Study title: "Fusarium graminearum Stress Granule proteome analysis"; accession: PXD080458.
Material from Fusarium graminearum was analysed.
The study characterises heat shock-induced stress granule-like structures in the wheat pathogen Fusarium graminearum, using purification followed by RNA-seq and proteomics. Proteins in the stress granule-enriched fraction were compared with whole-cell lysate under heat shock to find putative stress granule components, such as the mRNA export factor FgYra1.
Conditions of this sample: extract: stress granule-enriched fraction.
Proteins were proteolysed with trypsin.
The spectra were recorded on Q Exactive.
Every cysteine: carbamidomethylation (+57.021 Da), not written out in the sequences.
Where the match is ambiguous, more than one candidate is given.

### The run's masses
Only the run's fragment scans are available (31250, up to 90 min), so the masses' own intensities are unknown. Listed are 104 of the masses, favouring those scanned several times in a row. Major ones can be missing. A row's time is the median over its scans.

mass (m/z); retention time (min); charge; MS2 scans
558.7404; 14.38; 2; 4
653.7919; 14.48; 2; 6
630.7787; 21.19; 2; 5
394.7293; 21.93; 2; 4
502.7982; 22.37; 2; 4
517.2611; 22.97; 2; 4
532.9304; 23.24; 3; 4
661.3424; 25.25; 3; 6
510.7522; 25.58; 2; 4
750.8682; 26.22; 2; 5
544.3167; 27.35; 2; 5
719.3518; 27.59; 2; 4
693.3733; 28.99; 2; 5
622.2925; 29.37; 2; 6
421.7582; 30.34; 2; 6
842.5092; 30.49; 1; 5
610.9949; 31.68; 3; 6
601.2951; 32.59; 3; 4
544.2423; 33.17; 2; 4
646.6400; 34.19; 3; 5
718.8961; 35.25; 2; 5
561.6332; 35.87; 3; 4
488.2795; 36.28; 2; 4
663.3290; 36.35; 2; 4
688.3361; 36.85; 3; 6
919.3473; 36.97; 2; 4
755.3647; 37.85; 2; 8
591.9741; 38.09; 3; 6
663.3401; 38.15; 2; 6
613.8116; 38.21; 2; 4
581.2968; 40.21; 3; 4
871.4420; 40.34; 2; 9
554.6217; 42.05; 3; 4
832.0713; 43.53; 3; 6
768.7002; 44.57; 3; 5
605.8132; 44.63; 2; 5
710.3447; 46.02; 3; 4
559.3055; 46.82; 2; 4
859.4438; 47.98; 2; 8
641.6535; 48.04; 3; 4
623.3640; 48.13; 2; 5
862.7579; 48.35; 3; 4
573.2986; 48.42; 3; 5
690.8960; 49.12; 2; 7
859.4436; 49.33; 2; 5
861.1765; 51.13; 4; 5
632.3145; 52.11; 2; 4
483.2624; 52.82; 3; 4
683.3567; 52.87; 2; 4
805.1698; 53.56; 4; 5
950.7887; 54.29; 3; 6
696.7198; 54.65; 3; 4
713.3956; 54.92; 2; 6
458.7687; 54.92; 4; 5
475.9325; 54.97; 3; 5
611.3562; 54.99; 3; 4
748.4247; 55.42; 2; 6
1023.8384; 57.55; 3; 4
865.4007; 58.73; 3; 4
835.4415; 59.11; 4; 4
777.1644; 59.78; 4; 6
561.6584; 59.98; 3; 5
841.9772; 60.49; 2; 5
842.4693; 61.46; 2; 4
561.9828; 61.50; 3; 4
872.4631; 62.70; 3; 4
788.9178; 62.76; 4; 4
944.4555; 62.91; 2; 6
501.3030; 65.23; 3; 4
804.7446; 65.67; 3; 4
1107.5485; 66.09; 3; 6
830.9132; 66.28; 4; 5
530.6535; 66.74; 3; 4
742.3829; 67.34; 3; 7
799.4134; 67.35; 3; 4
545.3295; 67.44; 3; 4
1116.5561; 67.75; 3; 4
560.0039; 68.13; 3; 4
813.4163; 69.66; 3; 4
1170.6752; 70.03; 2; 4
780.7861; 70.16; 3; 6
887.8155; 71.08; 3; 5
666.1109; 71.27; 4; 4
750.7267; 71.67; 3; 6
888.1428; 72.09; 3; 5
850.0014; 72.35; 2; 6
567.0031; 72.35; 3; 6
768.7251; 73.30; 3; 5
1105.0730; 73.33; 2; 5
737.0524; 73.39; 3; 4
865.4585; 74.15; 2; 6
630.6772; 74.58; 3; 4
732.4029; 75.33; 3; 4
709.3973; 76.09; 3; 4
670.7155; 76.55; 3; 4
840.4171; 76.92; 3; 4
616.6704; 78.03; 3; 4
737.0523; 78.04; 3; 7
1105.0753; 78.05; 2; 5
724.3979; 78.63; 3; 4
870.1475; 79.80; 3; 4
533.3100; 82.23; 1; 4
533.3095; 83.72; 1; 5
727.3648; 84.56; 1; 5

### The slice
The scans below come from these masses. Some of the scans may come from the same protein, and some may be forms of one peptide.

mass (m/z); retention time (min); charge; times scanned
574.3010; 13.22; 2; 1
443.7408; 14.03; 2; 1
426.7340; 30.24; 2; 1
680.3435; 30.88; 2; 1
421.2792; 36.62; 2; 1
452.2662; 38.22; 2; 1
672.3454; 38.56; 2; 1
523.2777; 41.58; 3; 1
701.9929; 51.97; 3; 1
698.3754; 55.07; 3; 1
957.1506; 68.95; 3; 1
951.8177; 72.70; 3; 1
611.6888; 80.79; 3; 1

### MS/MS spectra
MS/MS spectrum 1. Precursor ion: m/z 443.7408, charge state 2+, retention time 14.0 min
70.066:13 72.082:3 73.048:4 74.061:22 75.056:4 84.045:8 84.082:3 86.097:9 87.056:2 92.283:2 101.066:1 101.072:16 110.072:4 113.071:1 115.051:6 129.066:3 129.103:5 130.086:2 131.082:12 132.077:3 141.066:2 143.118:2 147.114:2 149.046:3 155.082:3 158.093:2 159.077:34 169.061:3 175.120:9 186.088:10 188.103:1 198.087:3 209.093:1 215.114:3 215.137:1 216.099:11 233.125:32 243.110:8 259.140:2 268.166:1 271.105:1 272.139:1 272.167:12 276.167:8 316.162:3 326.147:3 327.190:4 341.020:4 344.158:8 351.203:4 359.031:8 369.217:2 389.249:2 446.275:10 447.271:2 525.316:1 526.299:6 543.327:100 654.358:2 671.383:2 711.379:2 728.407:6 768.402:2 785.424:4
Ion assignments:
y(1)+ +R	175.120
y(2)+ +T	276.167
y(3)+ +I	389.249
y(4)+ +G	446.275
y(5)+ +P	543.327
y(5)++	272.167
y(6)+ +Q	671.383
y(7)+ +G	728.407
y(8)+ +G	785.424
b(2)+ +TG	159.077
b(3)+ +G	216.099
b(4)+ +Q	344.158
y(1)-NH3+	158.093
y(2)-NH3+	259.140
y(5)-H2O+	525.316
y(5)-NH3+	526.299
y(6)-NH3+	654.358
y(6)-H2O++	327.190
y(7)-NH3+	711.379
y(8)-NH3+	768.402
b(2)-H2O+	141.066
b(3)-H2O+	198.087
b(4)-H2O+	326.147
a(1)+	74.061
a(2)+	131.082
a(3)+	188.103
a(4)+	316.162
internal GG-CO	87.056
internal GG	115.051
internal PG	155.082
internal GQ	186.088
internal GGQ	243.110
internal PGI	268.166
internal PGIT	369.217
imm. P	70.066
imm. Q-NH3	84.045
imm. L/I	86.097
imm. Q	101.072
Top candidate: TGGQPGITR
Confidence in the match: 0.99
Competing matches: none
Protein: G domain-containing protein (FUG_LOCUS616, A0A2H3FLC7, Gibberella zeae)

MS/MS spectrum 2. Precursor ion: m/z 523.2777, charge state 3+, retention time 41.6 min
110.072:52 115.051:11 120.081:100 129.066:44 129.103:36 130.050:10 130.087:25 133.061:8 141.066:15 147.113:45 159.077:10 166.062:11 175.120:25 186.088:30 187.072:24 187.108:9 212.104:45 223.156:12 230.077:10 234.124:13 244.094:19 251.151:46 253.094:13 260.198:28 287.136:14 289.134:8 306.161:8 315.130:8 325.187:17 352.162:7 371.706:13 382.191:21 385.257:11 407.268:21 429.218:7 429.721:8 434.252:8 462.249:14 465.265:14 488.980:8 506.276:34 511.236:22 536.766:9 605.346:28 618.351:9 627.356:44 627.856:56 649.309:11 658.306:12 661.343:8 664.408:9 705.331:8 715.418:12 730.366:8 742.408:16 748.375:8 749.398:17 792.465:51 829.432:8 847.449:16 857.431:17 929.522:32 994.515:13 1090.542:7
Ion assignments:
y(1)+ +K	147.113
y(2)+ +L	260.198
y(3)+ +F	407.268
y(6)+ +ASV	664.408
y(8)+ +GA	792.465
y(9)+ +H	929.522
y(9)++	465.265
y(12)++ +PNL	627.356
b(2)+ +AG	129.066
b(3)+ +G	186.088
b(4)+ +E	315.130
y(1)-H2O+	129.103
y(1)-NH3+	130.087
y(12)-H2O++	618.351
a(4)+	287.136
internal GGE	244.094
internal PNL	325.187
internal PNLH	462.249
imm. H	110.072
imm. F	120.081
y(12)++ isotope	627.856
Top candidate: AGGEPNLHGAASVFLK
Confidence in the match: 0.99
Competing matches: none
Protein: G domain-containing protein (FUG_LOCUS616, A0A2H3FLC7, Gibberella zeae)

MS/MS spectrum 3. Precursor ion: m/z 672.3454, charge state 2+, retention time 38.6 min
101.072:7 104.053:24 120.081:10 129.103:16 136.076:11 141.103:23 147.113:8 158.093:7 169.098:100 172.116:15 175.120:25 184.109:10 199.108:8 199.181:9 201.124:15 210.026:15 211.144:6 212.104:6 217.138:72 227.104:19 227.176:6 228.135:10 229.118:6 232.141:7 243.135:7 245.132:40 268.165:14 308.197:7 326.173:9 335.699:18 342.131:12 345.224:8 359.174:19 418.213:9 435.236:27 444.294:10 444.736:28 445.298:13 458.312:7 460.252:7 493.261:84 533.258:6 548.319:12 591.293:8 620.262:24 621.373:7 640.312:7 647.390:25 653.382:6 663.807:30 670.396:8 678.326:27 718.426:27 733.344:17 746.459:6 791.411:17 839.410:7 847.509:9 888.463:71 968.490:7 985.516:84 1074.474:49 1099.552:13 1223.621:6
Ion assignments:
y(1)+ +K	147.113
y(4)+ +NQA	460.252
y(5)+ +M	591.293
y(6)+ +S	678.326
y(7)+ +L	791.411
y(8)+ +P	888.463
y(8)++	444.736
y(9)+ +P	985.516
y(9)++	493.261
y(10)+ +N	1099.552
b(2)+ +ML	245.132
b(3)+ +N	359.174
y(1)-H2O+	129.103
y(2)-NH3+	201.124
y(9)-NH3+	968.490
a(2)+	217.138
internal NP-CO	184.109
internal PL	211.144
internal NP	212.104
internal LN	228.135
internal PPL	308.197
internal PPLSMN	640.312
imm. Q	101.072
imm. M	104.053
Top candidate: MLNPPLSMNQAK
Confidence in the match: 0.99
Competing matches: none
Protein: G domain-containing protein (FUG_LOCUS616, A0A2H3FLC7, Gibberella zeae)

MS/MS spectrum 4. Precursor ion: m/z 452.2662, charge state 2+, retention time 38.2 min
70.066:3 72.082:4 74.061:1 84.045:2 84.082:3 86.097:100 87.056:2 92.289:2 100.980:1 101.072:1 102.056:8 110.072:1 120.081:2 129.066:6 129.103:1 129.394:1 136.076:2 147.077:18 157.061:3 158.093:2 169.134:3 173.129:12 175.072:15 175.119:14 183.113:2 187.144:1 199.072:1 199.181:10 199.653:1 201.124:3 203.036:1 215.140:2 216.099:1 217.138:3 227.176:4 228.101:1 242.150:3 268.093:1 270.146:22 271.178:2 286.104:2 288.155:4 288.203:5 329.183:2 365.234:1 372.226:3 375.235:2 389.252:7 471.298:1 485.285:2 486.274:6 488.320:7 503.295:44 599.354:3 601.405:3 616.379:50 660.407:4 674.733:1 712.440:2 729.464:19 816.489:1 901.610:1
Ion assignments:
y(1)+ +R	175.119
y(2)+ +L	288.203
y(3)+ +T	389.252
y(4)+ +N	503.295
y(5)+ +L	616.379
y(6)+ +L	729.464
y(6)++	365.234
y(7)+ +S	816.489
b(2)+ +SS	175.072
b(3)+ +L	288.155
y(1)-NH3+	158.093
y(2)-NH3+	271.178
y(3)-NH3+	372.226
y(4)-H2O+	485.285
y(5)-NH3+	599.354
y(6)-NH3+	712.440
b(2)-H2O+	157.061
b(3)-H2O+	270.146
a(2)+	147.077
internal SL-CO	173.129
internal SL-H2O	183.113
internal TL-CO	187.144
internal LL-CO	199.181
internal SL	201.124
internal TL	215.140
internal NT	216.099
internal LL	227.176
internal LNT	329.183
imm. T	74.061
imm. L/I	86.097
imm. N	87.056
Top candidate: SSLLNTLR
Confidence in the match: 0.99
Competing matches: none
Protein: G domain-containing protein (FUG_LOCUS616, A0A2H3FLC7, Gibberella zeae)

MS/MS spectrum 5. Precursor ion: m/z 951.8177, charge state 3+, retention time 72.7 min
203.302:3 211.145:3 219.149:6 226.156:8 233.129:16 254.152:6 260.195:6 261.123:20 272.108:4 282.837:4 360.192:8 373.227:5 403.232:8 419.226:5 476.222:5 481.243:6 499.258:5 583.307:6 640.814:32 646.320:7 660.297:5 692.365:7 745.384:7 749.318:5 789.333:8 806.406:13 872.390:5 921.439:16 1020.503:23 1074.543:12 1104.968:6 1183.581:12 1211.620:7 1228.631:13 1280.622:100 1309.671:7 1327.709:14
Ion assignments:
y(2)+ +IK	260.195
y(6)+	692.365
y(7)+ +N	806.406
y(8)+ +D	921.439
y(9)+ +V	1020.503
y(10)+ +Y	1183.581
y(11)+ +P	1280.622
y(11)++	640.814
b(6)+	499.258
b(7)+ +F	646.320
b(8)+ +V	745.384
b(11)+ +LDT	1074.543
b(13)+ +PG	1228.631
b(14)+ +V	1327.709
y(3)-H2O+	373.227
b(6)-H2O+	481.243
b(14)-H2O+	1309.671
internal PY-CO	233.129
internal PGV	254.152
internal PY	261.123
internal VPY	360.192
internal GVFV	403.232
internal PYVDNA	660.297
Top candidate: GVGEGVFVLDTPGVFVPYVDNAETMIK
Confidence in the match: 0.99
Competing matches: none
Protein: G domain-containing protein (FUG_LOCUS616, A0A2H3FLC7, Gibberella zeae)

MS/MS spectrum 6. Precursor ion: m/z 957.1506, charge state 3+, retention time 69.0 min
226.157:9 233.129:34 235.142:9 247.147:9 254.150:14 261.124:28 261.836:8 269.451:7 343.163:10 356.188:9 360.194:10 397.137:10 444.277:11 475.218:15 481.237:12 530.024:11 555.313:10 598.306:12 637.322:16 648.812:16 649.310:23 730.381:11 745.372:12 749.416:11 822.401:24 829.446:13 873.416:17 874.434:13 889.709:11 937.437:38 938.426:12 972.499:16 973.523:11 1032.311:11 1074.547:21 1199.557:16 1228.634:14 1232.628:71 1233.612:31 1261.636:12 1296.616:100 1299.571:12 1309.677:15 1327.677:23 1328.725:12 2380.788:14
Relative to scan 5, this peptide measures about 16.00 Da heavier. Recurring here: that scan's b(11)+ and b(13)+. Moved by the same mass, divided by the ion's charge: scan 5's y(7)+ to 822.401, y(8)+ to 937.437, y(10)+ to 1199.557, y(11)+ to 1296.616, y(11)++ to 648.812.
Ion assignments:
y(5)+	637.322
y(7)+ +NA	822.401
y(8)+ +D	937.437
y(10)+ +YV	1199.557
y(11)+ +P	1296.616
y(11)++	648.812
b(4)+	343.163
b(11)+	1074.547
b(13)+ +PG	1228.634
b(14)+ +V	1327.677
y(9)-CH4SO+	972.499
b(6)-H2O+	481.237
b(14)-H2O+	1309.677
internal PGV	254.150
internal VPY	360.194
internal PYVD	475.218
y(11)++ isotope	649.310
Top candidate: GVGEGVFVLDTPGVFVPYVDNAETM[+15.9949]IK
Confidence in the match: 0.90
Competing matches: none
Protein: G domain-containing protein (FUG_LOCUS616, A0A2H3FLC7, Gibberella zeae)

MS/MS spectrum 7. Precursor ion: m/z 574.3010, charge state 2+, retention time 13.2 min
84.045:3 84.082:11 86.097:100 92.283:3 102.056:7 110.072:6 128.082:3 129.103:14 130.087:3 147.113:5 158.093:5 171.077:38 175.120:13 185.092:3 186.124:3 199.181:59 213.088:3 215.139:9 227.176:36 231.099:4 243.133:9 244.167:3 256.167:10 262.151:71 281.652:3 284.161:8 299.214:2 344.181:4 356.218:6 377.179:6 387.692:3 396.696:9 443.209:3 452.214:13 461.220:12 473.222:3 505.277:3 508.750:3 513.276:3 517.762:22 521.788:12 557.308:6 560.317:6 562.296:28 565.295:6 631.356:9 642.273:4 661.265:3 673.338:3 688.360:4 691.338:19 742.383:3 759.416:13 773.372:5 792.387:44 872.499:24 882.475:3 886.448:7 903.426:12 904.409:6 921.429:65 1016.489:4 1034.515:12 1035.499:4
Ion assignments:
y(1)+ +R	175.120
y(2)+ +S	262.151
y(3)+ +D	377.179
y(4)+ +K	505.277
y(5)+ +G	562.296
y(5)++	281.652
y(6)+ +E	691.338
y(7)+ +T	792.387
y(7)++	396.696
y(8)+ +E	921.429
y(8)++	461.220
y(9)+ +L	1034.515
y(9)++	517.762
b(2)+ +IL	227.176
b(3)+ +E	356.218
b(8)+	886.448
y(1)-NH3+	158.093
y(7)-H2O++	387.692
y(8)-H2O+	903.426
y(8)-NH3+	904.409
y(8)-H2O++	452.214
a(2)+	199.181
prec-H2O++	565.295
internal GK	186.124
internal ET-H2O	213.088
internal LE-CO	215.139
internal ET	231.099
internal LE	243.133
internal LET	344.181
internal LETE	473.222
imm. E-H2O	84.045
imm. K-NH3	84.082
imm. L/I	86.097
imm. E	102.056
Top candidate: ILETEGKDSR
Confidence in the match: 0.99
Competing matches: none
Protein: G domain-containing protein (FUG_LOCUS616, A0A2H3FLC7, Gibberella zeae)

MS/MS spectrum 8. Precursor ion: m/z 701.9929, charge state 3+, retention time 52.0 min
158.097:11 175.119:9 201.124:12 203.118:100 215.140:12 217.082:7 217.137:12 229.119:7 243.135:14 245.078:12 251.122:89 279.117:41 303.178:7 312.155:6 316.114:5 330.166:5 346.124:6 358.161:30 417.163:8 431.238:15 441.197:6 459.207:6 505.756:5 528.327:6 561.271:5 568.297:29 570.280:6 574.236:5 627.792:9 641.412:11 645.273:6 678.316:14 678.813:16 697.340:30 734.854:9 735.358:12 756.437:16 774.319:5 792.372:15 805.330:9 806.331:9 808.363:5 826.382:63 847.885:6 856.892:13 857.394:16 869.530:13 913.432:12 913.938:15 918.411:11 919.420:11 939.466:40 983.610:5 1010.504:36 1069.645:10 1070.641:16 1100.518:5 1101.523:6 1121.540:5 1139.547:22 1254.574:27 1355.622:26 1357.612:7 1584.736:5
Ion assignments:
y(1)+ +R	175.119
y(2)+ +Q	303.178
y(3)+ +Q	431.238
y(4)+ +H	568.297
y(5)+ +E	697.340
y(6)+ +E	826.382
y(7)+ +I	939.466
y(8)+ +A	1010.504
y(8)++	505.756
y(9)+ +E	1139.547
y(9)++	570.280
y(10)+ +D	1254.574
y(10)++	627.792
y(11)+ +T	1355.622
y(11)++	678.316
y(12)++ +L	734.854
y(13)++ +D	792.372
y(14)++ +E	856.892
y(15)++ +L	913.432
b(2)+ +FM	279.117
y(9)-H2O+	1121.540
y(9)-H2O++	561.271
y(14)-H2O++	847.885
a(2)+	251.122
internal DL-CO	201.124
internal LT	215.140
internal TD	217.082
internal DL	229.119
internal LE	243.135
internal ED	245.078
internal DLT-H2O	312.155
internal DEA	316.114
internal DLT	330.166
internal TDE	346.124
internal LED	358.161
internal TDEA	417.163
internal EDLT	459.207
y(11)++ isotope	678.813
y(12)++ isotope	735.358
y(14)++ isotope	857.394
y(15)++ isotope	913.938
Top candidate: FMLEDLTDEAIEEHQQR
Confidence in the match: 0.99
Competing matches: none
Protein: G domain-containing protein (FUG_LOCUS616, A0A2H3FLC7, Gibberella zeae)
Likely interfering peptide: YFNHENIISILDIQKPR, 3+, precursor 700.71. Ions: y(4)+ 528.327, y(5)+ 641.412, y(6)+ 756.437, b(6)+ 805.330, b(7)+ 918.411, y(9)+ 1069.645

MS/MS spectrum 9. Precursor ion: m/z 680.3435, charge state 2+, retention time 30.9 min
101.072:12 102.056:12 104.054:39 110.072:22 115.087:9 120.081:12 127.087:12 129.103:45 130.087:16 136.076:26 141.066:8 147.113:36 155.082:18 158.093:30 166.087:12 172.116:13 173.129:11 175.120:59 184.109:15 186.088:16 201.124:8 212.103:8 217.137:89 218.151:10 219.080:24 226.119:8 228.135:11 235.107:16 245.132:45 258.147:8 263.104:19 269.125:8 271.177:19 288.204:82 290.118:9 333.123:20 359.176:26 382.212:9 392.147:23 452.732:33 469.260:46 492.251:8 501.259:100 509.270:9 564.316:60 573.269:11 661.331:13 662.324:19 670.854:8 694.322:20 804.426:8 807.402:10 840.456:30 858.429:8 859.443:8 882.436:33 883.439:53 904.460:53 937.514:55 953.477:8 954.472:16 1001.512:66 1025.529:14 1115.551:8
Against scan 3, the neutral mass is about 16.00 Da heavier. Recurring here: scan 3's b(2)+, b(3)+ and y(1)+. Moved by the same mass, divided by the ion's charge: scan 3's y(6)+ to 694.322, y(7)+ to 807.402, y(8)+ to 904.460, y(8)++ to 452.732, y(9)+ to 1001.512.
Ion assignments:
y(1)+ +K	147.113
y(2)+ +A	218.151
y(6)+	694.322
y(7)+ +L	807.402
y(8)+ +P	904.460
y(8)++	452.732
y(9)+ +P	1001.512
y(9)++	501.259
y(10)+ +N	1115.551
b(2)+ +ML	245.132
b(3)+ +N	359.176
y(1)-H2O+	129.103
y(1)-NH3+	130.087
y(2)-NH3+	201.124
y(8)-CH4SO+	840.456
y(9)-CH4SO+	937.514
y(9)-CH4SO++	469.260
y(9)-H2O++	492.251
a(2)+	217.137
imm. Q	101.072
imm. M	104.054
Top candidate: MLNPPLSM[+15.9949]NQAK
Confidence in the match: 0.99
Competing matches: none
Protein: G domain-containing protein (FUG_LOCUS616, A0A2H3FLC7, Gibberella zeae)

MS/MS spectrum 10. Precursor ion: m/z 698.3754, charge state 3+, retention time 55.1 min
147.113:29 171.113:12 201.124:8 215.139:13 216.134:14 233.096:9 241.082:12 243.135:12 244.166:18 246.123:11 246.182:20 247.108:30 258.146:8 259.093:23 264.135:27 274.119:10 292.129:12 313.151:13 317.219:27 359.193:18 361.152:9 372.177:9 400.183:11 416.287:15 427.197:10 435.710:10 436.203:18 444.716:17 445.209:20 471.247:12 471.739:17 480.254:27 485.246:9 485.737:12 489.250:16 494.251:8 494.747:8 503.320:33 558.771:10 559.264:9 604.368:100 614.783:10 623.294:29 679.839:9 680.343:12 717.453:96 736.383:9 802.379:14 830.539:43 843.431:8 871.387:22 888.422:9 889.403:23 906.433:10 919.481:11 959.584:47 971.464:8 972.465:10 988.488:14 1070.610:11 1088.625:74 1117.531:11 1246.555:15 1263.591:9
Ion assignments:
y(1)+ +K	147.113
y(2)+ +V	246.182
y(3)+ +A	317.219
y(4)+ +V	416.287
y(5)+ +S	503.320
y(6)+ +T	604.368
y(7)+ +L	717.453
y(8)+ +L	830.539
y(9)+ +E	959.584
y(10)+ +E	1088.625
b(2)+ +QY	292.129
b(8)+	906.433
b(11)+ +VEE	1263.591
y(10)-H2O+	1070.610
b(2)-H2O+	274.119
b(3)-H2O+	361.152
b(4)-H2O+	489.250
b(7)-NH3+	802.379
b(8)-H2O+	888.422
b(8)-NH3+	889.403
b(8)-H2O++	444.716
b(8)-NH3++	445.209
b(9)-H2O++	494.251
b(9)-NH3++	494.747
b(10)-NH3+	1117.531
b(10)-H2O++	558.771
b(10)-NH3++	559.264
b(11)-NH3+	1246.555
b(11)-H2O++	623.294
b(12)-H2O++	679.839
b(13)-H2O++	736.383
a(2)+	264.135
internal VA	171.113
internal LT	215.139
internal SK	216.134
internal EE-H2O	241.082
internal EL	243.135
internal SVA	258.146
internal EE	259.093
internal PTN	313.151
internal TSVA	359.193
internal EEL	372.177
internal PTNS	400.183
internal VEEL	471.247
b(12)-H2O++ isotope	680.343
Top candidate: QYSKPTNSVEELLTSVAVK
Confidence in the match: 0.99
Competing matches: none
Protein: G domain-containing protein (FUG_LOCUS616, A0A2H3FLC7, Gibberella zeae)

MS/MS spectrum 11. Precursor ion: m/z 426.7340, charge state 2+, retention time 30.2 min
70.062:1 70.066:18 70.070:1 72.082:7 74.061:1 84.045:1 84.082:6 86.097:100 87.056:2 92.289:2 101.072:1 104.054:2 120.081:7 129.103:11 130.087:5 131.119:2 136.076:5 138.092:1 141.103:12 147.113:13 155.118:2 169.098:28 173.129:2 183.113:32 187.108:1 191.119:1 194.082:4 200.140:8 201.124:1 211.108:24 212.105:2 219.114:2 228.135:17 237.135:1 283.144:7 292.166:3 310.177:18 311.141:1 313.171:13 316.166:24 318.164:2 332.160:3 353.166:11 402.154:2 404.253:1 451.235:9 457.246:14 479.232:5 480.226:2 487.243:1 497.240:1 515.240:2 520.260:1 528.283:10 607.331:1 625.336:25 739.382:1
Ion assignments:
y(1)+ +K	147.113
y(2)+ +Y	310.177
y(3)+ +F	457.246
y(4)+ +A	528.283
y(5)+ +P	625.336
y(5)++	313.171
y(6)+ +N	739.382
b(2)+ +LN	228.135
y(1)-H2O+	129.103
y(1)-NH3+	130.087
y(2)-H2O+	292.166
b(2)-NH3+	211.108
a(2)+	200.140
internal PA-CO	141.103
internal PA	169.098
internal AF-CO	191.119
internal NP	212.105
internal AF	219.114
internal FY-CO	283.144
internal FY	311.141
internal PAF	316.166
internal PAFY	479.232
imm. P	70.066
imm. K-NH3	84.082
imm. L/I	86.097
imm. N	87.056
imm. F	120.081
imm. Y	136.076
Top candidate: LNPAFYK
Confidence in the match: 0.99
Competing matches: none
Protein: G domain-containing protein (FUG_LOCUS616, A0A2H3FLC7, Gibberella zeae)

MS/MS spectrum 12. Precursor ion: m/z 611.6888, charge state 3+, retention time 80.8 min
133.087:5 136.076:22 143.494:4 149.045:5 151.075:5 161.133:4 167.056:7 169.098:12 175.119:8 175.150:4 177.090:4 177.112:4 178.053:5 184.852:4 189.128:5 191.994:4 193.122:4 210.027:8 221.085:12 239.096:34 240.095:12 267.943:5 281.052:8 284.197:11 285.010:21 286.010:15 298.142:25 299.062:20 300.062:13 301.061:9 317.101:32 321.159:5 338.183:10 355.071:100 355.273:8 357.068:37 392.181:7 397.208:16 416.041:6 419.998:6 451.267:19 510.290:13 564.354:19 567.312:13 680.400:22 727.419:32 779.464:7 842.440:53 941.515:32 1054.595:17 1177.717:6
Ion assignments:
y(1)+ +R	175.119
y(2)+ +Y	338.183
y(3)+ +L	451.267
y(4)+ +L	564.354
y(5)+ +Y	727.419
y(6)+ +D	842.440
y(7)+ +V	941.515
y(8)+ +L	1054.595
b(3)+ +IGL	284.197
b(7)+	680.400
b(8)+ +V	779.464
y(2)-NH3+	321.159
internal PAE	298.142
internal DYL	392.181
internal VPAE	397.208
internal PAEVL	510.290
imm. Y	136.076
Top candidate: IGLVPAEVLVDYLLYR
Confidence in the match: 0.99
Competing matches: none
Protein: G domain-containing protein (FUG_LOCUS616, A0A2H3FLC7, Gibberella zeae)

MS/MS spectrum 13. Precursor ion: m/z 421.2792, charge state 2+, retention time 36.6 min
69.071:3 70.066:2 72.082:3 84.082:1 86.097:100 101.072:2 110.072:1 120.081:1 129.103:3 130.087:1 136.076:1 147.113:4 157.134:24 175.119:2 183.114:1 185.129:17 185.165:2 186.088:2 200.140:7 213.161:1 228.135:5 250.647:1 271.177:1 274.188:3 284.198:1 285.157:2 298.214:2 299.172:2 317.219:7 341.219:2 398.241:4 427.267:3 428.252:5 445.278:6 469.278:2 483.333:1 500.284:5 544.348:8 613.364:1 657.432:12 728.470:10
Ion assignments:
y(1)+ +K	147.113
y(3)+ +GI	317.219
y(4)+ +Q	445.278
y(5)+ +V	544.348
y(6)+ +L	657.432
y(7)+ +A	728.470
b(2)+ +IA	185.129
b(3)+ +L	298.214
y(1)-H2O+	129.103
y(1)-NH3+	130.087
y(4)-H2O+	427.267
y(4)-NH3+	428.252
a(2)+	157.134
internal LV-CO	185.165
internal QG	186.088
internal VQ-CO	200.140
internal LV	213.161
internal VQ	228.135
internal ALV	284.198
internal VQG	285.157
internal QGI	299.172
internal LVQ	341.219
internal LVQG	398.241
imm. V	72.082
imm. K-NH3	84.082
imm. L/I	86.097
imm. Q	101.072
Top candidate: IALVQGIK
Confidence in the match: 0.99
Competing matches: none
Protein: G domain-containing protein (FUG_LOCUS616, A0A2H3FLC7, Gibberella zeae)

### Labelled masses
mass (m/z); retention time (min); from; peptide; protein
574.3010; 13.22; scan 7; ILETEGKDSR; G domain-containing protein (A0A2H3FLC7)
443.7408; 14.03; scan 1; TGGQPGITR; G domain-containing protein (A0A2H3FLC7)
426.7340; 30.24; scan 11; LNPAFYK; G domain-containing protein (A0A2H3FLC7)
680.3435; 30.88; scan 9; MLNPPLSM[+15.9949]NQAK; G domain-containing protein (A0A2H3FLC7)
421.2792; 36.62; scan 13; IALVQGIK; G domain-containing protein (A0A2H3FLC7)
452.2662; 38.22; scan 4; SSLLNTLR; G domain-containing protein (A0A2H3FLC7)
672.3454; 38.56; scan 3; MLNPPLSMNQAK; G domain-containing protein (A0A2H3FLC7)
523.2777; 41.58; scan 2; AGGEPNLHGAASVFLK; G domain-containing protein (A0A2H3FLC7)
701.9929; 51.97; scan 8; FMLEDLTDEAIEEHQQR; G domain-containing protein (A0A2H3FLC7)
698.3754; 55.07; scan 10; QYSKPTNSVEELLTSVAVK; G domain-containing protein (A0A2H3FLC7)
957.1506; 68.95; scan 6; GVGEGVFVLDTPGVFVPYVDNAETM[+15.9949]IK; G domain-containing protein (A0A2H3FLC7)
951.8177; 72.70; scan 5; GVGEGVFVLDTPGVFVPYVDNAETMIK; G domain-containing protein (A0A2H3FLC7)
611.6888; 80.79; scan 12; IGLVPAEVLVDYLLYR; G domain-containing protein (A0A2H3FLC7)

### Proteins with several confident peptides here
- Scans 1, 2, 3, 4, 5, 6, 7, 8, 9, 10, 11, 12 and 13: 11 peptides of G domain-containing protein (FUG_LOCUS616, A0A2H3FLC7, Gibberella zeae). These scans cover residues 140-147, 161-169, 177-186, 188-238, 242-267, 273-288 and 298-326 of its 340 residues.